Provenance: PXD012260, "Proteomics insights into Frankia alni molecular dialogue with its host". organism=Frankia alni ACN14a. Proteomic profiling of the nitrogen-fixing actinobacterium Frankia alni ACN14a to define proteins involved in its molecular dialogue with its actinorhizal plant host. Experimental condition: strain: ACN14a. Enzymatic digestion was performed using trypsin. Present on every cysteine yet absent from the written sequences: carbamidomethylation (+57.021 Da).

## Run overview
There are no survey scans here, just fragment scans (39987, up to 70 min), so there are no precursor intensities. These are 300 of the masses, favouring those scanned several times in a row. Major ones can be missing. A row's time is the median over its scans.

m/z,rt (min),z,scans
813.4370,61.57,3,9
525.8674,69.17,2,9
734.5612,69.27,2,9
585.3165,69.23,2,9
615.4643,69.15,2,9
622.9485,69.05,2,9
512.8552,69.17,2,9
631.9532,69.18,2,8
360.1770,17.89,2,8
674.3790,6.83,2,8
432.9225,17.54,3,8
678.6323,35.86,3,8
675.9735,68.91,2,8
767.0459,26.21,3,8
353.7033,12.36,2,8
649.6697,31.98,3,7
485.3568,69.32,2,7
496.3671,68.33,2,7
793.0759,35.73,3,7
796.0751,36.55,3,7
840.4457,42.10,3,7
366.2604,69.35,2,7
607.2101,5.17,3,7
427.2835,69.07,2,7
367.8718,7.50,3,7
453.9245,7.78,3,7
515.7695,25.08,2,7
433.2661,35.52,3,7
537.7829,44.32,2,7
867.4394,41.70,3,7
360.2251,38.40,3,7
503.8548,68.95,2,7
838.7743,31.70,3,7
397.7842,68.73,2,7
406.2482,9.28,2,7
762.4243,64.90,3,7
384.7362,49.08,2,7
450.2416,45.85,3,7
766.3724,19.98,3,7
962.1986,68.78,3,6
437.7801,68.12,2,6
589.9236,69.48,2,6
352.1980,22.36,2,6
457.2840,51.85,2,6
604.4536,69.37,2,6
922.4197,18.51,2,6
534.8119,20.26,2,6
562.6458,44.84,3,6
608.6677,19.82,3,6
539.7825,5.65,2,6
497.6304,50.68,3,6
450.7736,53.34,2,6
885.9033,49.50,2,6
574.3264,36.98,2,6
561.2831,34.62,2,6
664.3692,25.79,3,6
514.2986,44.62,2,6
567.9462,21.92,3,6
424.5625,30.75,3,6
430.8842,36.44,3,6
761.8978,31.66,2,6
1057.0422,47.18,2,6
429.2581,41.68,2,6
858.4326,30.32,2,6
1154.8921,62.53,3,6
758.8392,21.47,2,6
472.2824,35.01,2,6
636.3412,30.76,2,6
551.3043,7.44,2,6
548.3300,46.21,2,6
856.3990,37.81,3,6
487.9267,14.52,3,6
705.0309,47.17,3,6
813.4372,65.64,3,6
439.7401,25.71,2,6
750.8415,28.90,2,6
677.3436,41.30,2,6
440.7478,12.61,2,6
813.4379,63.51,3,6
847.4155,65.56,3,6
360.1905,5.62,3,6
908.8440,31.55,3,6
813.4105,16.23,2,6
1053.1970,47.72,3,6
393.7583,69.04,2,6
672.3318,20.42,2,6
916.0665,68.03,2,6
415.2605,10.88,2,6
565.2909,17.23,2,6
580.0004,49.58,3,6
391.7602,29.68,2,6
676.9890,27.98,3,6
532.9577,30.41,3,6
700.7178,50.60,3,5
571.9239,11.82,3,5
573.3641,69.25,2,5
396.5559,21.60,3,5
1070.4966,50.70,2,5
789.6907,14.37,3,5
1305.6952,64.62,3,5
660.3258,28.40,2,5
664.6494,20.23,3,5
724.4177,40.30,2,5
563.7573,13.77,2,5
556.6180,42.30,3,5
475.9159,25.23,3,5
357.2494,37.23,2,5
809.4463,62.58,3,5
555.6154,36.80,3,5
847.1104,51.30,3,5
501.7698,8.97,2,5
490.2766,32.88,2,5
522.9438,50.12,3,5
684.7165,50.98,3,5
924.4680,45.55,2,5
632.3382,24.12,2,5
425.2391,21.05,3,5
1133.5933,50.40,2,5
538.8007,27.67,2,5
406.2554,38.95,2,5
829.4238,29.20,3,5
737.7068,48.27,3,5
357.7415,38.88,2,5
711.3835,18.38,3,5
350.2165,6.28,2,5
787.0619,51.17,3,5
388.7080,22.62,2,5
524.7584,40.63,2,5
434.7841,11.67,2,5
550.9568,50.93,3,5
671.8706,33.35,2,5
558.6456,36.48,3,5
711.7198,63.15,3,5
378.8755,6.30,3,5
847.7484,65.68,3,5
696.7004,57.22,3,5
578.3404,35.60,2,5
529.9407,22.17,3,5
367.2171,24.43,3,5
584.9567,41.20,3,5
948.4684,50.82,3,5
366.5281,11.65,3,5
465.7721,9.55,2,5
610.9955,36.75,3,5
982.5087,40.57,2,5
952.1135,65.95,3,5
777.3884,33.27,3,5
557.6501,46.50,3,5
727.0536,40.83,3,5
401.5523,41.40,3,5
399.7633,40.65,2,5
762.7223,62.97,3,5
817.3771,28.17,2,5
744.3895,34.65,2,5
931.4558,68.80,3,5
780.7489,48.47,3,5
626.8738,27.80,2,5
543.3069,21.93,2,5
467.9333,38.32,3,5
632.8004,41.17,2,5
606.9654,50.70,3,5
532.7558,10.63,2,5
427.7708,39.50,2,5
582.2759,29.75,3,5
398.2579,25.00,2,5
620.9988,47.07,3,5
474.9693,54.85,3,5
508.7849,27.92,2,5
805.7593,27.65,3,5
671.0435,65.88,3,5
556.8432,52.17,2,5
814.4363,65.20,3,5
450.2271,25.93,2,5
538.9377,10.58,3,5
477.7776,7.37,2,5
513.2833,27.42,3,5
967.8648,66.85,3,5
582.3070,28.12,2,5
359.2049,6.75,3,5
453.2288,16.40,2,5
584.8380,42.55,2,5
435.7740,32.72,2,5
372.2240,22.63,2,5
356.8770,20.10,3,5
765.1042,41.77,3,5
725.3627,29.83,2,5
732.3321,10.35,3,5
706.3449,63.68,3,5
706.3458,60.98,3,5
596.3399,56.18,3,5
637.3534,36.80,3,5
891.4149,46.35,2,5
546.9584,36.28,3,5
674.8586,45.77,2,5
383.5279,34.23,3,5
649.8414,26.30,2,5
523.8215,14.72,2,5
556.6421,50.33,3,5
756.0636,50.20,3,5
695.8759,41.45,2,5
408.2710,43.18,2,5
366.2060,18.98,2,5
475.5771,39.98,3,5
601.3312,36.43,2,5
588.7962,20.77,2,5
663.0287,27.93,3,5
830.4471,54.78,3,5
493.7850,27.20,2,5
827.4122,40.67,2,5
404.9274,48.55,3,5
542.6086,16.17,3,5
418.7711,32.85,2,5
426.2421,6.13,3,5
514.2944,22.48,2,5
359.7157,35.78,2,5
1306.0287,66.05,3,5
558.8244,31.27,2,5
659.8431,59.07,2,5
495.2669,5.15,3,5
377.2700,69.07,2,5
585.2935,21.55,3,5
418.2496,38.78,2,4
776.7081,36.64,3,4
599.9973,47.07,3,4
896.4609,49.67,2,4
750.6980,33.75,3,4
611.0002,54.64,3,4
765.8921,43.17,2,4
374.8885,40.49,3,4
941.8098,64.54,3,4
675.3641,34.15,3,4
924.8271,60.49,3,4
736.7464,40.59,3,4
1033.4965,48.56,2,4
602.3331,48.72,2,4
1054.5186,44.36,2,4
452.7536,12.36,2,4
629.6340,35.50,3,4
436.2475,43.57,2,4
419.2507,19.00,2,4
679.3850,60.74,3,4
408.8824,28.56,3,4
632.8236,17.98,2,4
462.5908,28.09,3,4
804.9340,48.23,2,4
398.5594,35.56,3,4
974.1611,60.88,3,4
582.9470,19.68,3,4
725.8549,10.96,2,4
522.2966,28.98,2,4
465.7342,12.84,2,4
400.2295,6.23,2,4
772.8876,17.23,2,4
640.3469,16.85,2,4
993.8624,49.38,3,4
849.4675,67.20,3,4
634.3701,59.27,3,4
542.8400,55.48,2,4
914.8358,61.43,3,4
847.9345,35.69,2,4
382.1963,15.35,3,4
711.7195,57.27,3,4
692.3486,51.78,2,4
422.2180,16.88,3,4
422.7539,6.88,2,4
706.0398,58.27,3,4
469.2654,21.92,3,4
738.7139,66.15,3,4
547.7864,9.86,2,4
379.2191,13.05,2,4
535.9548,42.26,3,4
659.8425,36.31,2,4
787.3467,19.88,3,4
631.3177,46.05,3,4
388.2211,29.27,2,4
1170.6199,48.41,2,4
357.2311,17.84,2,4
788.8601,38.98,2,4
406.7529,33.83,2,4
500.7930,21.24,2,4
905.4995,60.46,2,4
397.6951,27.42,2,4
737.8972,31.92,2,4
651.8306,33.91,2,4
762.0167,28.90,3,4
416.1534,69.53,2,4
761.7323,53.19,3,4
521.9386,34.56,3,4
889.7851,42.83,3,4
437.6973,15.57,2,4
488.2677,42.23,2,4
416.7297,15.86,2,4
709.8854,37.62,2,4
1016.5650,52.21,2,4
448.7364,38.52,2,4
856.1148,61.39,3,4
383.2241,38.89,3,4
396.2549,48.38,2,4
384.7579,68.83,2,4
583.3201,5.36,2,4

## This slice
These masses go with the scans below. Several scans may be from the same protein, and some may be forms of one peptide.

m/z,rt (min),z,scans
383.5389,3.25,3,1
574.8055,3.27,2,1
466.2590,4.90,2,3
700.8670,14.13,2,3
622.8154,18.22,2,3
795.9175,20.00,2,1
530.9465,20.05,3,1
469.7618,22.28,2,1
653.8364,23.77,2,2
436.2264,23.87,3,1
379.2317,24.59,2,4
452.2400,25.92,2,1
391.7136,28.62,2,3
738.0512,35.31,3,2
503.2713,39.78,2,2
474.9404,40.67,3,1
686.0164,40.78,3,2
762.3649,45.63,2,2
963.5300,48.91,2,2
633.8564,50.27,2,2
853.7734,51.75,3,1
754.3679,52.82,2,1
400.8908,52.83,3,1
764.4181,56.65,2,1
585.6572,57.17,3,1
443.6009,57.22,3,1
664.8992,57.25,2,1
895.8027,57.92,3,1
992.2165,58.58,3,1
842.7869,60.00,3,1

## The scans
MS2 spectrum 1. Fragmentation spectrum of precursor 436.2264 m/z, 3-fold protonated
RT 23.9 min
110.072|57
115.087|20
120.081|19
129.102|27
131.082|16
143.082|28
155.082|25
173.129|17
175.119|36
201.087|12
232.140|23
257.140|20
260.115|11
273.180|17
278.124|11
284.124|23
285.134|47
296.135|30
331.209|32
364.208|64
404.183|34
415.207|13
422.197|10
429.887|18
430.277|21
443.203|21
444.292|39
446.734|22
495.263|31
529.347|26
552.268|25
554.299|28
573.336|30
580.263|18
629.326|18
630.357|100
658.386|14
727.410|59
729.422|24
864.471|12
Interpreted peaks: H immonium = 110.072, F immonium = 120.081, a2 = 131.082, int. PG = 155.082, y1 = 175.119, y2 = 232.140, int. HF-CO = 257.140, b3-H2O = 278.124, int. PGE = 284.124, int. HF = 285.134, b3 = 296.135, y3 = 331.209, y7++ = 364.208, a4 = 415.207, int. HFH = 422.197, b4 = 443.203, y4 = 444.292, a5 = 552.268, y5 = 573.336, b5 = 580.263, y6 = 630.357, y7 = 727.410, y8 = 864.471
Best candidate: GTHFHPGELVGR
Conf.: 99%
From: Large ribosomal subunit protein bL27 (rpmA, Q0RPF7)

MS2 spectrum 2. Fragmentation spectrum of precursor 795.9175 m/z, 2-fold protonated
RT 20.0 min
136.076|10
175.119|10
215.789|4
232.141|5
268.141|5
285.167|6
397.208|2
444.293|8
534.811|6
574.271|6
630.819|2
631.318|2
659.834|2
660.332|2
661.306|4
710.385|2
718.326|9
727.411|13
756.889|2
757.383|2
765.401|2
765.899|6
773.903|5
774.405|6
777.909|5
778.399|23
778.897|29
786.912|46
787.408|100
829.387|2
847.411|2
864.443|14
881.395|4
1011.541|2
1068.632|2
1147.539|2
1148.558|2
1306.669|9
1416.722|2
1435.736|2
Against scan 1, this peptide measures about 284.16 Da heavier. The peaks in common include scan 1's y1, y2, y4 and y7.
Interpreted peaks: y1 = 175.119, y2 = 232.141, b2-NH3 = 268.141, b2 = 285.167, int. PGEL = 397.208, y4 = 444.293, b10++ = 574.271, b11++ = 630.819, b11++ M+1 = 631.318, y7-NH3 = 710.385, y7 = 727.411, precursor-H2O++ = 786.912, precursor-NH3++ = 787.408, y9 = 1011.541, b10 = 1147.539, y12 = 1306.669, b13 = 1416.722
Best candidate: QRGTHFHPGELVGR
Conf.: 99%
From: Large ribosomal subunit protein bL27 (rpmA, Q0RPF7)

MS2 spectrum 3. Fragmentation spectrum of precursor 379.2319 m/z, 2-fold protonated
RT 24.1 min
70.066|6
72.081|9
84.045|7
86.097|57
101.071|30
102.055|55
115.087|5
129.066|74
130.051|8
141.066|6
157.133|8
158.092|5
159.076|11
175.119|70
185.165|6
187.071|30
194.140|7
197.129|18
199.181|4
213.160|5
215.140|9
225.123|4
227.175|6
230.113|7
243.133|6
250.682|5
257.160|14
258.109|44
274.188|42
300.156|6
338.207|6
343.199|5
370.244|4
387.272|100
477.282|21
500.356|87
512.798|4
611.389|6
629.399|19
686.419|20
Interpreted peaks: V immonium = 72.081, E-H2O immonium = 84.045, L/I immonium = 86.097, a2 = 101.071, E immonium = 102.055, b2 = 129.066, y1-NH3 = 158.092, int. GE-CO = 159.076, y1 = 175.119, int. IV-CO = 185.165, int. GE = 187.071, int. II-CO = 199.181, int. IV = 213.160, int. EI-CO = 215.140, int. EI-H2O = 225.123, int. II = 227.175, a3 = 230.113, int. EI = 243.133, y4++ = 250.682, y2-NH3 = 257.160, b3 = 258.109, y2 = 274.188, int. GEI = 300.156, y3-NH3 = 370.244, y3 = 387.272, y4 = 500.356, y5-H2O = 611.389, y5 = 629.399, y6 = 686.419
Best candidate: AGEIIVR
Conf.: 99%
From: Large ribosomal subunit protein bL27 (rpmA, Q0RPF7)

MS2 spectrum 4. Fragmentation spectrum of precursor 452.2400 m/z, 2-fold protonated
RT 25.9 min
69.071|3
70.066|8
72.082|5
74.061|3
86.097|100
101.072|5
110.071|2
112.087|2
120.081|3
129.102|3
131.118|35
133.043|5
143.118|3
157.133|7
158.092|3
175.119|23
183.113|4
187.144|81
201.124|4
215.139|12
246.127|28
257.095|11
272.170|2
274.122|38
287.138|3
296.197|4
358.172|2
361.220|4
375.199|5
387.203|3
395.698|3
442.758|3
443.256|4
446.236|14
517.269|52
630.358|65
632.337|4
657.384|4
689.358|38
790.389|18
Interpreted peaks: L/I immonium = 86.097, R-NH3 immonium = 112.087, C(cam) immonium = 133.043, y1-NH3 = 158.092, y1 = 175.119, a2 = 246.127, b2 = 274.122, y2-NH3 = 287.138, y3-NH3 = 358.172, y3 = 375.199, b3 = 387.203, y7++ = 395.698, y4 = 446.236, y5 = 517.269, y6 = 630.358, y7 = 790.389
Best candidate: ICIAAAER
Conf.: 99%
From: DSBA-like thioredoxin domain-containing protein (FRAAL1861, Q0RPM0)

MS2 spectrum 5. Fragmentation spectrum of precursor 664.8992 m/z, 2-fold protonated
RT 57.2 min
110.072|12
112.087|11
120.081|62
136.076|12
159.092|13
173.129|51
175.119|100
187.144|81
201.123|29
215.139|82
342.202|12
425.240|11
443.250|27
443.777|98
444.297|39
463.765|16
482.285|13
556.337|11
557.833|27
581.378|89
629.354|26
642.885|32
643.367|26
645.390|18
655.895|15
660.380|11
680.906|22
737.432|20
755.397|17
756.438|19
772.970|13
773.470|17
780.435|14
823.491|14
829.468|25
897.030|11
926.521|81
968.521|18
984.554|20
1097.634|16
Interpreted peaks: R-NH3 immonium = 112.087, y1 = 175.119, a2 = 187.144, b2 = 215.139, int. LID = 342.202, b4-H2O = 425.240, b4 = 443.250, y7++ = 443.777, b5 = 556.337, y9++ = 557.833, precursor-H2O++ = 655.895, y5 = 660.380, y6-NH3 = 756.438, y6 = 773.470, y8-NH3 = 984.554, y9-NH3 = 1097.634
Best candidate: TLIDLLTDLRR
Conf.: 99%
From: MarR-family transcriptional regulator (FRAAL5864, Q0RDH3)
Looks chimeric with: LPGPAFATVNVPSLFGLHR, 3+, precursor 665.04. Ions: y4 = 482.285, y5 = 629.354, y7 = 829.468, y8 = 926.521, b10 = 968.521

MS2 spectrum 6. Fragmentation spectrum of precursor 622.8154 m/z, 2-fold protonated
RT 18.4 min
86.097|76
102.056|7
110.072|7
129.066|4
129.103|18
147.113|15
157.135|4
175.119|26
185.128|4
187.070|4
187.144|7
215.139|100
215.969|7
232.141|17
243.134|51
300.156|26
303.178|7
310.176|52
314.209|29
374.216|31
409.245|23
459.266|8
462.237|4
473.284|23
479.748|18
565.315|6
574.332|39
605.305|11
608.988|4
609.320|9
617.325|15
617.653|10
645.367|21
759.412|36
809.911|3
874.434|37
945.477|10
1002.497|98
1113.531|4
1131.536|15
Interpreted peaks: L/I immonium = 86.097, E immonium = 102.056, int. GA = 129.066, y1 = 175.119, int. EG = 187.070, a2 = 215.139, b2 = 243.134, b3 = 300.156, y2 = 303.178, y3 = 374.216, y4 = 473.284, y5 = 574.332, y6 = 645.367, y7 = 759.412, y8 = 874.434, y9 = 945.477, y10 = 1002.497, y11-H2O = 1113.531, y11 = 1131.536
Best candidate: IEGADNATVAQR
Conf.: 99%
From: Oxidoreductase (FRAAL5173, Q0RFD3)

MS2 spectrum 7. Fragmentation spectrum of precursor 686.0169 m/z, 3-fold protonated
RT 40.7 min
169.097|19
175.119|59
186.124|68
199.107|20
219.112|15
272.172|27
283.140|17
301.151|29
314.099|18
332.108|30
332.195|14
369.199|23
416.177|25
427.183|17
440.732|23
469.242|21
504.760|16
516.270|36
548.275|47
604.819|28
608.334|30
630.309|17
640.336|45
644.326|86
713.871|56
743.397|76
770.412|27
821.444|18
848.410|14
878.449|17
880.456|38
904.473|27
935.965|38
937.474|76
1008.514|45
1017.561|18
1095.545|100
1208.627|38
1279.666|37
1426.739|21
Interpreted peaks: b2-NH3 = 169.097, y1 = 175.119, b2 = 186.124, int. FA = 219.112, b3-H2O = 283.140, b3 = 301.151, int. DDT-H2O = 314.099, int. DDT = 332.108, int. LFA = 332.195, y3 = 369.199, b4 = 416.177, y7++ = 440.732, y8++ = 469.242, y9++ = 504.760, y4 = 516.270, y10++ = 548.275, y11++ = 604.819, b6 = 630.309, y12++ = 640.336, y5 = 644.326, y13++ = 713.871, y6 = 743.397, y14++ = 770.412, b8 = 848.410, y16++ = 878.449, y7 = 880.456, y17++ = 935.965, y8 = 937.474, y9 = 1008.514, y10 = 1095.545, y11 = 1208.627, y12 = 1279.666, y13 = 1426.739
Best candidate: GKDDTLFALSAGHVQFGHR
Conf.: 99%
From: Large ribosomal subunit protein bL27 (rpmA, Q0RPF7)

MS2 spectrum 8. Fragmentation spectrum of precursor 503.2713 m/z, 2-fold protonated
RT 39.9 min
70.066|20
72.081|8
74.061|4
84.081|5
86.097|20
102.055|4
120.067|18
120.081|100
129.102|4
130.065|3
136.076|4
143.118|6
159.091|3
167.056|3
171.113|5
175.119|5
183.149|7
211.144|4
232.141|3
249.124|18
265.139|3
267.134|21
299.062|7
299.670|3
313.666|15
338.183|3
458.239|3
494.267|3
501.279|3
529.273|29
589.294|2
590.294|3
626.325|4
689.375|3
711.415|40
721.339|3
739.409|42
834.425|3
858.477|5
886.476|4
Interpreted peaks: P immonium = 70.066, V immonium = 72.081, T immonium = 74.061, L/I immonium = 86.097, y1-H2O = 102.055, y1 = 120.067, F immonium = 120.081, int. VA-CO = 143.118, int. VA = 171.113, int. PI-CO = 183.149, int. PI = 211.144, y2-H2O = 249.124, b5++ = 265.139, y2 = 267.134, b6++ = 313.666, b4 = 458.239, precursor-H2O++ = 494.267, a5 = 501.279, b5 = 529.273, b6 = 626.325, a7 = 711.415, b7 = 739.409, a8 = 858.477, b8 = 886.476
Best candidate: SRDVAPIFT
Conf.: 99%
From: DSBA-like thioredoxin domain-containing protein (FRAAL1861, Q0RPM0)

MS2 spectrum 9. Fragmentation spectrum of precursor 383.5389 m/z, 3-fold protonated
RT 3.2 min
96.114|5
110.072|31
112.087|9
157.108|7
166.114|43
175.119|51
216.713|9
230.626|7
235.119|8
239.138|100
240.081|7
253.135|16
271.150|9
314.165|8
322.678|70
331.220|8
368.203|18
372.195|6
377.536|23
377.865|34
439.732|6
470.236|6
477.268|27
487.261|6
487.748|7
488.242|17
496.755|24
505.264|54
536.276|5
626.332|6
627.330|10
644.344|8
Interpreted peaks: H immonium = 110.072, R-NH3 immonium = 112.087, y1-H2O = 157.108, y2++ = 166.114, y1 = 175.119, int. PH = 235.119, b4++ = 253.135, b2 = 271.150, y5-NH3++ = 314.165, y5++ = 322.678, y2 = 331.220, b3 = 368.203, precursor-H2O+++ = 377.536, precursor-NH3+++ = 377.865, y7++ = 439.732, int. PTDR = 470.236, a4 = 477.268, b8++ = 487.748, b4-NH3 = 488.242, y8++ = 496.755, b4 = 505.264, y5-H2O = 626.332, y5 = 644.344
Best candidate: RNPHPTDRR
Conf.: 99%
From: MarR-family transcriptional regulator (FRAAL5864, Q0RDH3)

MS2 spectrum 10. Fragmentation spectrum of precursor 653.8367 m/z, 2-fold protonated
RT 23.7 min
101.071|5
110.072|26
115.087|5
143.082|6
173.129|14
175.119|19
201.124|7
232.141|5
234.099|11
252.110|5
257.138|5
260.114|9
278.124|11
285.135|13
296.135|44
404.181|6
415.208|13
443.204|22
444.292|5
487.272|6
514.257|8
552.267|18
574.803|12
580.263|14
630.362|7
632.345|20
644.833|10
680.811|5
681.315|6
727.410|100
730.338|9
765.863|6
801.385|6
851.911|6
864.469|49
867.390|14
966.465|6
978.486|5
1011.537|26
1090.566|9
The same neutral mass as scan 1, at another charge and at about the same time. Recurring here: scan 1's b4, b5, y1, y2, y4, y6, y7 and y8.
Interpreted peaks: H immonium = 110.072, y1 = 175.119, y2 = 232.141, int. HF-CO = 257.138, b3-H2O = 278.124, int. HF = 285.135, b3 = 296.135, a4 = 415.208, b4 = 443.204, y4 = 444.292, a5 = 552.267, y10++ = 574.803, b5 = 580.263, y6 = 630.362, precursor-H2O++ = 644.833, y7 = 727.410, y8 = 864.469, y9 = 1011.537
Best candidate: GTHFHPGELVGR
Conf.: 99%
From: Large ribosomal subunit protein bL27 (rpmA, Q0RPF7)

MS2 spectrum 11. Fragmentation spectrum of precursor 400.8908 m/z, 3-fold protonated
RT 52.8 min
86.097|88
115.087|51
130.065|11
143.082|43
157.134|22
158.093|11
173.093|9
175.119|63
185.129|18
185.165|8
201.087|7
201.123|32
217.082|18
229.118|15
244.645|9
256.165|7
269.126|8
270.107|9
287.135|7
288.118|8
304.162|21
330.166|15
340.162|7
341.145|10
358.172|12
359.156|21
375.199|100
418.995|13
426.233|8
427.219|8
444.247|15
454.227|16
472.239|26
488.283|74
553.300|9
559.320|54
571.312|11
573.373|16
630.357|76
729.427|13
Interpreted peaks: L/I immonium = 86.097, a2 = 115.087, b2 = 143.082, int. AL-CO = 157.134, y1-NH3 = 158.093, int. AT = 173.093, y1 = 175.119, int. AL = 185.129, int. AE = 201.087, int. DL-CO = 201.123, int. TD = 217.082, int. DL = 229.118, y4++ = 244.645, int. AAL = 256.165, int. ATD-H2O = 270.107, y2-NH3 = 287.135, int. ATD = 288.118, y2 = 304.162, int. TDL = 330.166, b4-H2O = 341.145, y3-NH3 = 358.172, b4 = 359.156, y3 = 375.199, a5 = 444.247, b5-H2O = 454.227, b5 = 472.239, y4 = 488.283, b6-H2O = 553.300, y5 = 559.320, b6 = 571.312, y6 = 630.357, y7 = 729.427
Best candidate: AATDLVAALAER
Conf.: 99%
From: Oxidoreductase (FRAAL5173, Q0RFD3)

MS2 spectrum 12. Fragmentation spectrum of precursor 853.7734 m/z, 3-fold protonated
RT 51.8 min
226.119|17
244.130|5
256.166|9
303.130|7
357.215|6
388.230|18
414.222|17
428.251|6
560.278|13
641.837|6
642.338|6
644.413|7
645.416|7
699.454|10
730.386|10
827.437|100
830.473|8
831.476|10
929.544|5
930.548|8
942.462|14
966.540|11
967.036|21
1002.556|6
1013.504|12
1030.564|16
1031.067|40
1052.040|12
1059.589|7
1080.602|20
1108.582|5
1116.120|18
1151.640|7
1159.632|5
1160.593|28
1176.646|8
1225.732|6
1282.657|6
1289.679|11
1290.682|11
Interpreted peaks: b3-H2O = 226.119, b3 = 244.130, int. ALA = 256.166, b4 = 357.215, y4 = 388.230, y9++ = 414.222, b5 = 428.251, y6 = 560.278, b13-H2O++ = 641.837, b13-H2O++ M+1 = 642.338, y8 = 730.386, y9 = 827.437, y10 = 942.462, y11 = 1013.504, b13-H2O = 1282.657
Best candidate: ATALAATEKLNDTVFADPGLGDGGVR
Conf.: 90%
From: MarR-family transcriptional regulator (FRAAL5864, Q0RDH3)

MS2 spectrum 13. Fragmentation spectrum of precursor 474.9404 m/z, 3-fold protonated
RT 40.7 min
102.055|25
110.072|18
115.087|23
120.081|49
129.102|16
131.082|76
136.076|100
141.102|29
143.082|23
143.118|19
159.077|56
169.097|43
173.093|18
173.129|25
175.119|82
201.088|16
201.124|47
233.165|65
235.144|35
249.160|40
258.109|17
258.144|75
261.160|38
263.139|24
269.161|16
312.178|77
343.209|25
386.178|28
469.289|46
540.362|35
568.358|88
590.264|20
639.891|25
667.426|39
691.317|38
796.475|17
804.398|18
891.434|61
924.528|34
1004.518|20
Interpreted peaks: E immonium = 102.055, b2-NH3++ = 120.081, y2-H2O = 143.082, y3 = 258.144, b4 = 469.289, a5 = 540.362, b5 = 568.358, b6 = 667.426, b7 = 796.475, b8 = 924.528
Best candidate: RVVNVVEQVAAPAA
Conf.: 90%
From: Large ribosomal subunit protein bL27 (rpmA, Q0RPF7)
Looks chimeric with: SAVYLSLTYDHR, 3+, precursor 475.57. Ions: b2 = 159.077, y1 = 175.119, y2 = 312.178, y5 = 691.317, y6 = 804.398, y7 = 891.434, y8 = 1004.518

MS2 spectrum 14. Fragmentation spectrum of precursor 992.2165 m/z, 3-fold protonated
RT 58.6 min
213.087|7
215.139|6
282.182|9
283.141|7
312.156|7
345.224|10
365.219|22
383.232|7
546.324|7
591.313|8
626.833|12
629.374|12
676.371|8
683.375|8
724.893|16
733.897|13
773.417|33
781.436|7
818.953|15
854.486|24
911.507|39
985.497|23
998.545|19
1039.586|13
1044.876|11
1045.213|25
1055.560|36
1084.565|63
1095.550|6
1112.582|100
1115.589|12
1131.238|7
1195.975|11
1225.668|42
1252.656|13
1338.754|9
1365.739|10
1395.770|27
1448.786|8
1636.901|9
Interpreted peaks: int. PD = 213.087, int. LT = 215.139, int. PAL = 282.182, int. GPQ = 283.141, int. PDV = 312.156, y3 = 345.224, int. PALT = 383.232, b11++ = 591.313, b12++ = 626.833, y7 = 629.374, b13++ = 683.375, b14-H2O++ = 724.893, b14++ = 733.897, b7 = 773.417, b15-H2O++ = 781.436, b16++ = 818.953, y9 = 854.486, y10 = 911.507, b9 = 985.497, y11 = 998.545, y12 = 1055.560, b10 = 1084.565, y13-NH3 = 1095.550, y13 = 1112.582, y14 = 1225.668, b12 = 1252.656, y15 = 1338.754, b13 = 1365.739, y16 = 1395.770, b14-H2O = 1448.786, b16 = 1636.901
Best candidate: TSTDRVLPDVPALTIGILGGSGPQGGGLGLR
Conf.: 99%
From: Oxidoreductase (FRAAL5173, Q0RFD3)

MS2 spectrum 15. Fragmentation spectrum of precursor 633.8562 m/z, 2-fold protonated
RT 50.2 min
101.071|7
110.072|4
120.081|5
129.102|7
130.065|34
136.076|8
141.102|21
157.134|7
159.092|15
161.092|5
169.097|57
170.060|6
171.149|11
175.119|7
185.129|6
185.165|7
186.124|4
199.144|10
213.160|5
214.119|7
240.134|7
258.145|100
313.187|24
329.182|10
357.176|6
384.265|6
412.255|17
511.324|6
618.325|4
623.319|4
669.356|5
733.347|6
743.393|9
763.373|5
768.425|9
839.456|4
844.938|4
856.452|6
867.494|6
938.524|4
Against scan 13, the neutral mass is about 156.10 Da lighter. Recurring here: that scan's y3. Shifted by that mass: scan 13's b4 to 313.187 (b3 here), b5 to 412.255 (b4 here), b6 to 511.324 (b5 here), b8 to 768.425 (b7 here).
Interpreted peaks: Q immonium = 101.071, int. AP-CO = 141.102, y2 = 161.092, int. AP = 169.097, a2 = 171.149, int. VN-CO = 186.124, b2 = 199.144, int. VN = 214.119, y3-H2O = 240.134, y3 = 258.145, b3 = 313.187, y4 = 329.182, int. VEQ = 357.176, b4 = 412.255, b5 = 511.324, b7 = 768.425, b8 = 867.494, b9 = 938.524
Best candidate: VVNVVEQVAAPAA
Conf.: 99%
From: Large ribosomal subunit protein bL27 (rpmA, Q0RPF7)

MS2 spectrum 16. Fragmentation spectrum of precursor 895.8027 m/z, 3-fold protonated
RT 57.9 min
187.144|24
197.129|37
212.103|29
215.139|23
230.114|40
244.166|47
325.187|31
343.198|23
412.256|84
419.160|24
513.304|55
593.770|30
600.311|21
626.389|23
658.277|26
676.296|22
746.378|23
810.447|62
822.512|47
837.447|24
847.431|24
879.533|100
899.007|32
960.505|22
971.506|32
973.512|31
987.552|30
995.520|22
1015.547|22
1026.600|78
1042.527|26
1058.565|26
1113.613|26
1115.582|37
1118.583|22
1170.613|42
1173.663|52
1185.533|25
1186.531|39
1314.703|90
Interpreted peaks: int. IT-CO = 187.144, int. PV = 197.129, int. IT = 215.139, y2 = 244.166, y4 = 412.256, b4 = 419.160, y5 = 513.304, y6 = 626.389, b7 = 676.296, y8 = 822.512, y9 = 879.533, y10 = 1026.600, b11 = 1042.527, y11 = 1173.663
Best candidate: VGM[Oxidation]DVGTPVVAVGENAFFGPVITPAPK
Conf.: 90%
From: DSBA-like thioredoxin domain-containing protein (FRAAL1861, Q0RPM0)

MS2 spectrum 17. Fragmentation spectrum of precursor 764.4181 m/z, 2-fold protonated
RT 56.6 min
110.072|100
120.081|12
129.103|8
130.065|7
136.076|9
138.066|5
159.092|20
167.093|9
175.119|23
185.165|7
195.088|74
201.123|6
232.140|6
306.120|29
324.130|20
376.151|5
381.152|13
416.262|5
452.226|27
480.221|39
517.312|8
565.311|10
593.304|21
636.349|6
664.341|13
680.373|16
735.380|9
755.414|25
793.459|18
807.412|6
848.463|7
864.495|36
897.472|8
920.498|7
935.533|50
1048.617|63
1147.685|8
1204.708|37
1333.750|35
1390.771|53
Interpreted peaks: H immonium = 110.072, Y immonium = 136.076, a2 = 167.093, y1 = 175.119, b2 = 195.088, y2 = 232.140, b3-H2O = 306.120, b3 = 324.130, b4 = 381.152, y4 = 416.262, a5 = 452.226, b5 = 480.221, y5 = 517.312, a6 = 565.311, b6 = 593.304, a7 = 636.349, b7 = 664.341, y6 = 680.373, b8 = 735.380, precursor-H2O++ = 755.414, y7 = 793.459, b9 = 848.463, y8 = 864.495, y9 = 935.533, y10 = 1048.617, y11 = 1147.685, y12 = 1204.708, y13 = 1333.750, y14 = 1390.771
Best candidate: HGEGVLAALYTALGR
Conf.: 99%
From: DSBA-like thioredoxin domain-containing protein (FRAAL1861, Q0RPM0)

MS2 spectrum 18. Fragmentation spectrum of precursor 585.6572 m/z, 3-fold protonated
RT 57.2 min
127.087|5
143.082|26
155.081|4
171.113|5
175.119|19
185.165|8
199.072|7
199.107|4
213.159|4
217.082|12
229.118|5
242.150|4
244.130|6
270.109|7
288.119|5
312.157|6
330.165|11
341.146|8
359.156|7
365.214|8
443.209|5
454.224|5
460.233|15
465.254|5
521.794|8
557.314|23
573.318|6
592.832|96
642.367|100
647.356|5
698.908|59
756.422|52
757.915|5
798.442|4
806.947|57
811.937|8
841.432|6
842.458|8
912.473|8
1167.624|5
Against scan 11, this peptide measures about 554.30 Da heavier. Shared peaks include that scan's b2, b4 and y1. Moved by the same mass, divided by the ion's charge: that scan's y4++ to 521.794 (y9++ here).
Interpreted peaks: int. PG-CO = 127.087, b2 = 143.082, int. PG = 155.081, int. VA = 171.113, y1 = 175.119, int. LV-CO = 185.165, int. TD-H2O = 199.072, int. LV = 213.159, int. TD = 217.082, int. DL = 229.118, int. VAA = 242.150, b3 = 244.130, int. ATD-H2O = 270.109, int. ATD = 288.119, int. TDL-H2O = 312.157, int. TDL = 330.165, b4-H2O = 341.146, b4 = 359.156, y6++ = 365.214, y4-NH3 = 443.209, y4 = 460.233, y8++ = 465.254, y9++ = 521.794, y10++ = 557.314, y5 = 573.318, y11++ = 592.832, y12++ = 642.367, y13++ = 698.908, y14++ = 756.422, y15++ = 806.947, y7-NH3 = 841.432, y16++ = 842.458, y8-NH3 = 912.473, y11-NH3 = 1167.624
Best candidate: AATDLVAALAERIPGMR
Conf.: 99%
From: Oxidoreductase (FRAAL5173, Q0RFD3)

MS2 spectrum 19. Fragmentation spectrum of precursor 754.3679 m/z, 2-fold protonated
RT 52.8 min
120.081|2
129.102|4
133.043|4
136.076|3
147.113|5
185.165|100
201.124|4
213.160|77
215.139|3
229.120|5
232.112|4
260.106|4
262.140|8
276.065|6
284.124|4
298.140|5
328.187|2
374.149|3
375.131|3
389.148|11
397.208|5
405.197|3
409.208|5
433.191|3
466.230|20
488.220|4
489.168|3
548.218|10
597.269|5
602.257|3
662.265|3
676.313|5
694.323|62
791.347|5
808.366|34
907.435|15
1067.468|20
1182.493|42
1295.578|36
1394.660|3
Interpreted peaks: F immonium = 120.081, y1-H2O = 129.102, C(cam) immonium = 133.043, y1 = 147.113, a2 = 185.165, int. ID-CO = 201.124, b2 = 213.160, int. ID = 229.120, int. CV-CO = 232.112, int. CV = 260.106, y2 = 262.140, int. DC = 276.065, int. VID = 328.187, int. CVN = 374.149, int. DCV = 375.131, int. IDC = 389.148, y3 = 409.208, int. PMGF = 433.191, y4 = 466.230, int. VIDC = 488.220, int. PMGFD = 548.218, y5 = 597.269, y6-H2O = 676.313, y6 = 694.323, y7-NH3 = 791.347, y7 = 808.366, y8 = 907.435, y9 = 1067.468, y10 = 1182.493, y11 = 1295.578
Best candidate: IVIDCVNPMGFDK
Conf.: 99%
From: Oxidoreductase (FRAAL5173, Q0RFD3)

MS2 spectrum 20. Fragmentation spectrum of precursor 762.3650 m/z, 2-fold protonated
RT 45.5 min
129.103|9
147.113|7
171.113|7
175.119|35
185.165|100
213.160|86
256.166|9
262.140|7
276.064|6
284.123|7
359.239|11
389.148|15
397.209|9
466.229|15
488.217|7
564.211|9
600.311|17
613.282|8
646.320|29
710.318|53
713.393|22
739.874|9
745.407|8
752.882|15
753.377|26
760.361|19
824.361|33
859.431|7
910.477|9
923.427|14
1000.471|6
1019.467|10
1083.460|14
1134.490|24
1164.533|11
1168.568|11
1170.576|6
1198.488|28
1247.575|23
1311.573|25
Against scan 19, the neutral mass is about 15.99 Da heavier. The peaks in common include scan 19's b2, y1, y2 and y4. Moved by the same mass: that scan's y6 to 710.318, y7 to 824.361, y8 to 923.427, y9 to 1083.460, y10 to 1198.488.
Interpreted peaks: y1-H2O = 129.103, y1 = 147.113, a2 = 185.165, b2 = 213.160, y2 = 262.140, int. DC = 276.064, int. IDC = 389.148, y4 = 466.229, int. VIDC = 488.217, int. PM[Oxidation]GFD = 564.211, y6-CH4SO = 646.320, y6 = 710.318, y7-CH4SO = 760.361, y7 = 824.361, y8-CH4SO = 859.431, y8 = 923.427, y9-CH4SO = 1019.467, y9 = 1083.460, y10-CH4SO = 1134.490, y10 = 1198.488, y11-CH4SO = 1247.575, y11 = 1311.573
Best candidate: IVIDCVNPM[Oxidation]GFDK
Conf.: 99%
From: Oxidoreductase (FRAAL5173, Q0RFD3)
Looks chimeric with: ALAVAVDVADPAGAER, 2+, precursor 762.91. Ions: y1 = 175.119, b3 = 256.166, y6 = 600.311, y10 = 1000.471, y12 = 1170.576

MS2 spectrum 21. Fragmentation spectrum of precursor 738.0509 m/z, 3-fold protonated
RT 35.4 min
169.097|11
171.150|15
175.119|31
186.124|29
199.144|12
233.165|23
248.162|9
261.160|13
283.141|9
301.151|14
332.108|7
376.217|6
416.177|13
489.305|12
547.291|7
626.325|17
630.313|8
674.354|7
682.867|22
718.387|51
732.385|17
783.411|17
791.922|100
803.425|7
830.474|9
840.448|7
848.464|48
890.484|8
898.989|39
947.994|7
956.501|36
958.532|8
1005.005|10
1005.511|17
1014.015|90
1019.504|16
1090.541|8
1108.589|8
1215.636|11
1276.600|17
Compared with scan 7, this peptide measures about 156.10 Da heavier. The peaks in common include scan 7's b2, b3, b4, b6 and y1. Moved by the same mass, divided by the ion's charge: scan 7's y8++ to 547.291 (y9++ here), y10++ to 626.325 (y11++ here), y11++ to 682.867 (y12++ here), y12++ to 718.387 (y13++ here), y13++ to 791.922 (y14++ here).
Interpreted peaks: b2-NH3 = 169.097, y1 = 175.119, b2 = 186.124, b3-H2O = 283.141, b3 = 301.151, int. DDT = 332.108, b4 = 416.177, y9++ = 547.291, y11++ = 626.325, b6 = 630.313, y12-NH3++ = 674.354, y12++ = 682.867, y13++ = 718.387, y14++ = 791.922, y15++ = 848.464, y16++ = 898.989, y17-NH3++ = 947.994, y17++ = 956.501, y18-H2O++ = 1005.005, y18-NH3++ = 1005.511, y18++ = 1014.015
Best candidate: GKDDTLFALSAGHVQFGHRR
Conf.: 99%
From: Large ribosomal subunit protein bL27 (rpmA, Q0RPF7)
Looks chimeric with: FLEQQNQVLQTK, 2+, precursor 738.40. Ions: y2 = 248.162, b2 = 261.160, y3 = 376.217, y4 = 489.305, y7 = 830.474, y8 = 958.532, y10 = 1215.636

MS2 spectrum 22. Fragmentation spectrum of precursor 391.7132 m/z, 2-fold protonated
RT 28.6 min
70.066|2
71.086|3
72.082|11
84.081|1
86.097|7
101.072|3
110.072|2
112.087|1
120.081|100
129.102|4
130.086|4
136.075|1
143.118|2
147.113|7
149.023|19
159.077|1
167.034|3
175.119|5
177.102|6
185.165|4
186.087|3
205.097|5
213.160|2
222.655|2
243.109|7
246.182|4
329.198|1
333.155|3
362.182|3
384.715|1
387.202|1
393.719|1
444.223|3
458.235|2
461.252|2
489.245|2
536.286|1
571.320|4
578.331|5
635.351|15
Interpreted peaks: V immonium = 72.082, K-NH3 immonium = 84.081, Q immonium = 101.072, F immonium = 120.081, y1-H2O = 129.102, y1-NH3 = 130.086, y1 = 147.113, a2 = 177.102, int. GQ = 186.087, b2 = 205.097, int. GGQ = 243.109, y2 = 246.182, int. GQF = 333.155, y5 = 578.331, y6 = 635.351
Best candidate: FGGQFVK
Conf.: 98%
From: Large ribosomal subunit protein bL27 (rpmA, Q0RPF7)

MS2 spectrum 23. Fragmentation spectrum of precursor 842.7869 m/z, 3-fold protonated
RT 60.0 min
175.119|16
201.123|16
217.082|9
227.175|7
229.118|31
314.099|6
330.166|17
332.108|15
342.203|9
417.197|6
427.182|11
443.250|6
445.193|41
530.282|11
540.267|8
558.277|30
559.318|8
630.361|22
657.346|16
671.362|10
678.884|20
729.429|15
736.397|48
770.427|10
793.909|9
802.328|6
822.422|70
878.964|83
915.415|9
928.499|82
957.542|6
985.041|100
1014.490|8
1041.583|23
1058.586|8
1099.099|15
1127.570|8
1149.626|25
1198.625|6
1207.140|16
Against scan 11, this peptide measures about 1325.69 Da heavier. Shared peaks include that scan's y1, y5, y6 and y7.
Interpreted peaks: y1 = 175.119, a2 = 201.123, int. DT = 217.082, int. IL = 227.175, b2 = 229.118, int. DTD-H2O = 314.099, b3 = 330.166, int. DTD = 332.108, int. DIL = 342.203, a4 = 417.197, b4-H2O = 427.182, int. TDIL = 443.250, b4 = 445.193, a5 = 530.282, b5-H2O = 540.267, b5 = 558.277, y5 = 559.318, y6 = 630.361, b6 = 671.362, y13++ = 678.884, y7 = 729.429, y14++ = 736.397, b7 = 770.427, y15++ = 793.909, y16++ = 822.422, y17++ = 878.964, y18++ = 928.499, y9 = 957.542, y19++ = 985.041, y20++ = 1041.583, y10 = 1058.586, y21++ = 1099.099, y22++ = 1149.626, y23-NH3++ = 1198.625, y23++ = 1207.140
Best candidate: IDTDILVLGDDRAATDLVAALAER
Conf.: 99%
From: Oxidoreductase (FRAAL5173, Q0RFD3)

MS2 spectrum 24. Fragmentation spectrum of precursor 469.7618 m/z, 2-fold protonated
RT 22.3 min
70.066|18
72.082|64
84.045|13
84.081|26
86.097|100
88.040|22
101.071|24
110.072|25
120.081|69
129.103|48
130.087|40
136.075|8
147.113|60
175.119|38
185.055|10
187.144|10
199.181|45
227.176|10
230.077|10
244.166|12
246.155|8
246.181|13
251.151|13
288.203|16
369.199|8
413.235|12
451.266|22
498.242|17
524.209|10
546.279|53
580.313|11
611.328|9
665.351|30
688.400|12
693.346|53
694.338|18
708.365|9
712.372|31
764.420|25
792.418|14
Interpreted peaks: V immonium = 72.082, Q-NH3 immonium = 84.045, K-NH3 immonium = 84.081, Q immonium = 101.071, F immonium = 120.081, y1-H2O = 129.103, y1-NH3 = 130.087, y1 = 147.113, y2 = 246.181, b5 = 546.279, a6 = 665.351, b6 = 693.346, a7 = 764.420, b7 = 792.418
Best candidate: RFGGQFVK
Conf.: 90%
From: Large ribosomal subunit protein bL27 (rpmA, Q0RPF7)

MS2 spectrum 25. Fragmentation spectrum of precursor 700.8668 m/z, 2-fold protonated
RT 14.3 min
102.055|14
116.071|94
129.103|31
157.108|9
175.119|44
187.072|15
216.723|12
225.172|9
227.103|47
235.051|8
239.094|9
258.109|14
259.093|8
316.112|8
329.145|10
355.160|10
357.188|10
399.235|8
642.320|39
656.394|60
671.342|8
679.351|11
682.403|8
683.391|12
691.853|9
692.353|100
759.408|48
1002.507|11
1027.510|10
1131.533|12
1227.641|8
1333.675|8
Relative to scan 6, this peptide measures about 156.10 Da heavier. Shared peaks include that scan's y1, y7, y10 and y11. Shifted by that mass: scan 6's b2 to 399.235 (b3 here).
Interpreted peaks: E immonium = 102.055, y1-H2O = 157.108, y1 = 175.119, int. EG = 187.072, int. EGA = 258.109, y3-NH3 = 357.188, b3 = 399.235, b6 = 642.320, precursor-H2O++ = 691.853, precursor-NH3++ = 692.353, y7 = 759.408, y10 = 1002.507, b10 = 1027.510, y11 = 1131.533
Best candidate: RIEGADNATVAQR
Conf.: 90%
From: Oxidoreductase (FRAAL5173, Q0RFD3)

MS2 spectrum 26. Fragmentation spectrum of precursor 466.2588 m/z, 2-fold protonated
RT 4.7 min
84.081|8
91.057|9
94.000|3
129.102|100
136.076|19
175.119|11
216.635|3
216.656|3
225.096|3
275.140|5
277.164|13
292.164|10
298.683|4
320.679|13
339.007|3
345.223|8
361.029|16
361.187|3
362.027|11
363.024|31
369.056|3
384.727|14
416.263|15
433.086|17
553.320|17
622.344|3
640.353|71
Interpreted peaks: K-NH3 immonium = 84.081, Y immonium = 136.076, y1 = 175.119, int. SH = 225.096, b2-NH3 = 275.140, y5++ = 277.164, b2 = 292.164, y6++ = 320.679, y3 = 345.223, b3-H2O = 361.187, y7++ = 384.727, y4 = 416.263, y5 = 553.320, y6-H2O = 622.344, y6 = 640.353
Best candidate: YKSHAGLR
Conf.: 99%
From: Oxidoreductase (FRAAL5173, Q0RFD3)

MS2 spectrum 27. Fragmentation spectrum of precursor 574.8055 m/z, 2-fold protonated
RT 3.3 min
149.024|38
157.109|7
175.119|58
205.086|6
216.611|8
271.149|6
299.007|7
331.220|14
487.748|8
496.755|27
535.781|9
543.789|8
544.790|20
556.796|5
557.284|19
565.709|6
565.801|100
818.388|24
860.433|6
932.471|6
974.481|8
The same neutral mass as scan 9, in a different charge state and at about the same time. Shared peaks include scan 9's b2, b8++, y1, y2 and y8++.
Interpreted peaks: y1-H2O = 157.109, y1 = 175.119, b2 = 271.149, y2 = 331.220, b8++ = 487.748, y8++ = 496.755, precursor-H2O++ = 565.801, b7 = 818.388, y7-H2O = 860.433, b8 = 974.481
Best candidate: RNPHPTDRR
Conf.: 95%
From: MarR-family transcriptional regulator (FRAAL5864, Q0RDH3)

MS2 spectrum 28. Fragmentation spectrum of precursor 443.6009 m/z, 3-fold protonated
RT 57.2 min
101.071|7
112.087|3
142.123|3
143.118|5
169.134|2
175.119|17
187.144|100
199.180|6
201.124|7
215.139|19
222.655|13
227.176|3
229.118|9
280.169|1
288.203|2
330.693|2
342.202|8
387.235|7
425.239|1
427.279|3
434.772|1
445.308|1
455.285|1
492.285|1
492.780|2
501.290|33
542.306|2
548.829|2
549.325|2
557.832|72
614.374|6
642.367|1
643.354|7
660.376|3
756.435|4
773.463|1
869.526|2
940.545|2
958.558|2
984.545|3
The same neutral mass as scan 5, in a different charge state and at about the same time. Recurring here: scan 5's b2, y1, y5, y6 and y9++.
Interpreted peaks: R-NH3 immonium = 112.087, y1 = 175.119, a2 = 187.144, int. LI-CO = 199.180, int. ID-CO = 201.124, b2 = 215.139, y3++ = 222.655, int. LI = 227.176, int. ID = 229.118, y4++ = 280.169, y5++ = 330.693, int. LID = 342.202, y6++ = 387.235, b4-H2O = 425.239, y3-NH3 = 427.279, y7-H2O++ = 434.772, int. LIDL = 455.285, y8-H2O++ = 492.285, y8-NH3++ = 492.780, y8++ = 501.290, y4-NH3 = 542.306, y9-H2O++ = 548.829, y9-H2O++ M+1 = 549.325, y9++ = 557.832, y10++ = 614.374, y5-H2O = 642.367, y5-NH3 = 643.354, y5 = 660.376, y6-NH3 = 756.435, y6 = 773.463, y7-NH3 = 869.526, y8-NH3 = 984.545
Best candidate: TLIDLLTDLRR
Conf.: 99%
From: MarR-family transcriptional regulator (FRAAL5864, Q0RDH3)

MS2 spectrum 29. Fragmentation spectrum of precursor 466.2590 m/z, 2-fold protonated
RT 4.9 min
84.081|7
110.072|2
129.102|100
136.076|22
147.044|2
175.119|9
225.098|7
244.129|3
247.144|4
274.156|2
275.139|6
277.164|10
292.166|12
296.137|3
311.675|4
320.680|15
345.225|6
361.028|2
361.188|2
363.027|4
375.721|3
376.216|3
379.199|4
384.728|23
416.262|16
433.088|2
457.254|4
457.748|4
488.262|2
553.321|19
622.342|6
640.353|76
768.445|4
The same precursor as scan 26 and at about the same time. The peaks in common include scan 26's y1, y3, y4, y5, y5++, y6, y6++ and y7++.
Interpreted peaks: K-NH3 immonium = 84.081, H immonium = 110.072, Y immonium = 136.076, y1 = 175.119, int. SH = 225.098, b2-H2O = 274.156, b2-NH3 = 275.139, y5++ = 277.164, b2 = 292.166, int. SHA = 296.137, y6-H2O++ = 311.675, y6++ = 320.680, y3 = 345.225, b3-H2O = 361.188, y7-H2O++ = 375.721, y7-NH3++ = 376.216, b3 = 379.199, y7++ = 384.728, y4 = 416.262, precursor-H2O++ = 457.254, precursor-NH3++ = 457.748, y5 = 553.321, y6-H2O = 622.342, y6 = 640.353, y7 = 768.445
Best candidate: YKSHAGLR
Conf.: 99%
From: Oxidoreductase (FRAAL5173, Q0RFD3)

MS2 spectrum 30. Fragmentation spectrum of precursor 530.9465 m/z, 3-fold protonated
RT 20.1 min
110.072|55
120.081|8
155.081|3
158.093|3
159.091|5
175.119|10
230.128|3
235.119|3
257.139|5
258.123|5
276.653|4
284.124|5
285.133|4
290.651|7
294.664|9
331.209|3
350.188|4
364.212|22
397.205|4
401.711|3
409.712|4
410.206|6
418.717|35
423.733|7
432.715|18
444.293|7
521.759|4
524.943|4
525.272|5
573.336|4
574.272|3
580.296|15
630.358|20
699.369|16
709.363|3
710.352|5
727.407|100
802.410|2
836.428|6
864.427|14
The same neutral mass as scan 2, in a different charge state and at about the same time. The peaks in common include scan 2's b10++, y1, y4 and y7.
Interpreted peaks: H immonium = 110.072, F immonium = 120.081, int. PG = 155.081, y1-NH3 = 158.093, y1 = 175.119, int. HP = 235.119, int. HF-CO = 257.139, int. PGE = 284.124, int. HF = 285.133, b5++ = 290.651, y3 = 331.209, y7++ = 364.212, int. PGEL = 397.205, y8-H2O++ = 423.733, b7++ = 432.715, y4 = 444.293, precursor-H2O+++ = 524.943, precursor-NH3+++ = 525.272, y5 = 573.336, b10++ = 574.272, b5 = 580.296, y6 = 630.358, y7 = 727.407, a7 = 836.428, b7 = 864.427
Best candidate: QRGTHFHPGELVGR
Conf.: 99%
From: Large ribosomal subunit protein bL27 (rpmA, Q0RPF7)

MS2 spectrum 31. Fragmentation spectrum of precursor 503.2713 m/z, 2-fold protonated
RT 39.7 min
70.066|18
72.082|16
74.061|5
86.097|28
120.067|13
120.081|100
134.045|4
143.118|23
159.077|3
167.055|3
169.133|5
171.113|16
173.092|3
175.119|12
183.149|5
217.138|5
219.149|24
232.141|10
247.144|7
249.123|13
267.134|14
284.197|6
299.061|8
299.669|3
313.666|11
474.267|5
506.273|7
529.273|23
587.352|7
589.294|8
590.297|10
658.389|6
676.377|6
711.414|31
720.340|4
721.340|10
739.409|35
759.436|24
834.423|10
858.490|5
Same precursor as scan 8 and at about the same time. Shared peaks include scan 8's b5, b6++, b7, y1 and y2.
Interpreted peaks: P immonium = 70.066, V immonium = 72.082, T immonium = 74.061, L/I immonium = 86.097, y1 = 120.067, F immonium = 120.081, int. VA-CO = 143.118, int. VA = 171.113, y2-H2O = 249.123, y2 = 267.134, b6++ = 313.666, b5 = 529.273, a7 = 711.414, b7 = 739.409
Best candidate: SRDVAPIFT
Conf.: 99%
From: DSBA-like thioredoxin domain-containing protein (FRAAL1861, Q0RPM0)
Looks chimeric with: FVTALAVER, 2+, precursor 503.29. Ions: y1 = 175.119, b2 = 247.144, y4 = 474.267, y5 = 587.352, y6 = 658.389, y7 = 759.436

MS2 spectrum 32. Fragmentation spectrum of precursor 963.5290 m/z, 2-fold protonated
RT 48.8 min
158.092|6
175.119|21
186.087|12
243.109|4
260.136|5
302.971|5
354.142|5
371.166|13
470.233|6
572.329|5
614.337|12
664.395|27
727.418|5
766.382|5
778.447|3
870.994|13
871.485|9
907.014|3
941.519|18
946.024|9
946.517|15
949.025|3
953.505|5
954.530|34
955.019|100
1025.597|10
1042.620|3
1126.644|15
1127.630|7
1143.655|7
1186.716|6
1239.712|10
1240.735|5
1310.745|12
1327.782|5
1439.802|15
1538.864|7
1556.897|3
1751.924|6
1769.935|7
Interpreted peaks: a2 = 158.092, y1 = 175.119, b2 = 186.087, b3 = 243.109, b4-NH3 = 354.142, b4 = 371.166, b5 = 470.233, y10++ = 572.329, y5-NH3 = 614.337, y12++ = 664.395, y6-NH3 = 727.418, b8-NH3 = 766.382, y14++ = 778.447, y16++ = 870.994, precursor-H2O++ = 954.530, precursor-NH3++ = 955.019, y9-NH3 = 1025.597, y9 = 1042.620, y10-NH3 = 1126.644, y10 = 1143.655, y11-NH3 = 1239.712, y12-NH3 = 1310.745, y12 = 1327.782, y13-NH3 = 1439.802, y14-NH3 = 1538.864, b17 = 1751.924
Best candidate: NAGQVEALTANLISVNRR
Conf.: 90%
From: Oxidoreductase (FRAAL5173, Q0RFD3)

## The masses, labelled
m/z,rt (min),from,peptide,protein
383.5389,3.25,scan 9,RNPHPTDRR,MarR-family transcriptional regulator (Q0RDH3)
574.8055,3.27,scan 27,RNPHPTDRR,MarR-family transcriptional regulator (Q0RDH3)
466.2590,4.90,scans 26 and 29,YKSHAGLR,Oxidoreductase (Q0RFD3)
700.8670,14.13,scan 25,RIEGADNATVAQR,Oxidoreductase (Q0RFD3)
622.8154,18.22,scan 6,IEGADNATVAQR,Oxidoreductase (Q0RFD3)
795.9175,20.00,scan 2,QRGTHFHPGELVGR,rpmA
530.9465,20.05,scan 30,QRGTHFHPGELVGR,rpmA
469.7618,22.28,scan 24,RFGGQFVK,rpmA
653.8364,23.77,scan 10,GTHFHPGELVGR,rpmA
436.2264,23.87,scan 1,GTHFHPGELVGR,rpmA
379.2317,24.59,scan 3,AGEIIVR,rpmA
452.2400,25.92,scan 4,ICIAAAER,DSBA-like thioredoxin domain-containing protein (Q0RPM0)
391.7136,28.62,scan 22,FGGQFVK,rpmA
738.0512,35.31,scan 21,GKDDTLFALSAGHVQFGHRR,rpmA
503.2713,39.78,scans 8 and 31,SRDVAPIFT,DSBA-like thioredoxin domain-containing protein (Q0RPM0)
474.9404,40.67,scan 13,RVVNVVEQVAAPAA,rpmA
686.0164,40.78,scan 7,GKDDTLFALSAGHVQFGHR,rpmA
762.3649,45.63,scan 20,IVIDCVNPM[Oxidation]GFDK,Oxidoreductase (Q0RFD3)
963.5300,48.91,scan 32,NAGQVEALTANLISVNRR,Oxidoreductase (Q0RFD3)
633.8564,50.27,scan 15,VVNVVEQVAAPAA,rpmA
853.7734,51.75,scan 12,ATALAATEKLNDTVFADPGLGDGGVR,MarR-family transcriptional regulator (Q0RDH3)
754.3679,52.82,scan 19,IVIDCVNPMGFDK,Oxidoreductase (Q0RFD3)
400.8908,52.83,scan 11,AATDLVAALAER,Oxidoreductase (Q0RFD3)
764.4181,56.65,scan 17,HGEGVLAALYTALGR,DSBA-like thioredoxin domain-containing protein (Q0RPM0)
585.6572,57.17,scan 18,AATDLVAALAERIPGMR,Oxidoreductase (Q0RFD3)
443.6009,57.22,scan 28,TLIDLLTDLRR,MarR-family transcriptional regulator (Q0RDH3)
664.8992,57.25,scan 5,TLIDLLTDLRR,MarR-family transcriptional regulator (Q0RDH3)
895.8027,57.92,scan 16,VGM[Oxidation]DVGTPVVAVGENAFFGPVITPAPK,DSBA-like thioredoxin domain-containing protein (Q0RPM0)
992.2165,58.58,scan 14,TSTDRVLPDVPALTIGILGGSGPQGGGLGLR,Oxidoreductase (Q0RFD3)
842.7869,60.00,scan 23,IDTDILVLGDDRAATDLVAALAER,Oxidoreductase (Q0RFD3)

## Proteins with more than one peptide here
- Scans 1, 2, 3, 7, 10, 13, 15, 21, 22, 24 and 30: 9 peptides of Large ribosomal subunit protein bL27 (rpmA, Q0RPF7). These scans cover residues 25-73 and 76-89 of its 89 residues.
- Scans 4, 8, 16, 17 and 31: 4 peptides of DSBA-like thioredoxin domain-containing protein (FRAAL1861, Q0RPM0). These scans cover residues 90-112, 163-189 and 215-223 of its 223 residues.
- Scans 5, 9, 12, 27 and 28: 3 peptides of MarR-family transcriptional regulator (FRAAL5864, Q0RDH3). These scans cover residues 107-115 and 127-163 of its 168 residues.
- Scans 6, 11, 14, 18, 19, 20, 23, 25, 26, 29 and 32: 9 peptides of Oxidoreductase (FRAAL5173, Q0RFD3). These scans cover residues 2-32, 63-75, 103-115, 161-189 and 198-223 of its 227 residues.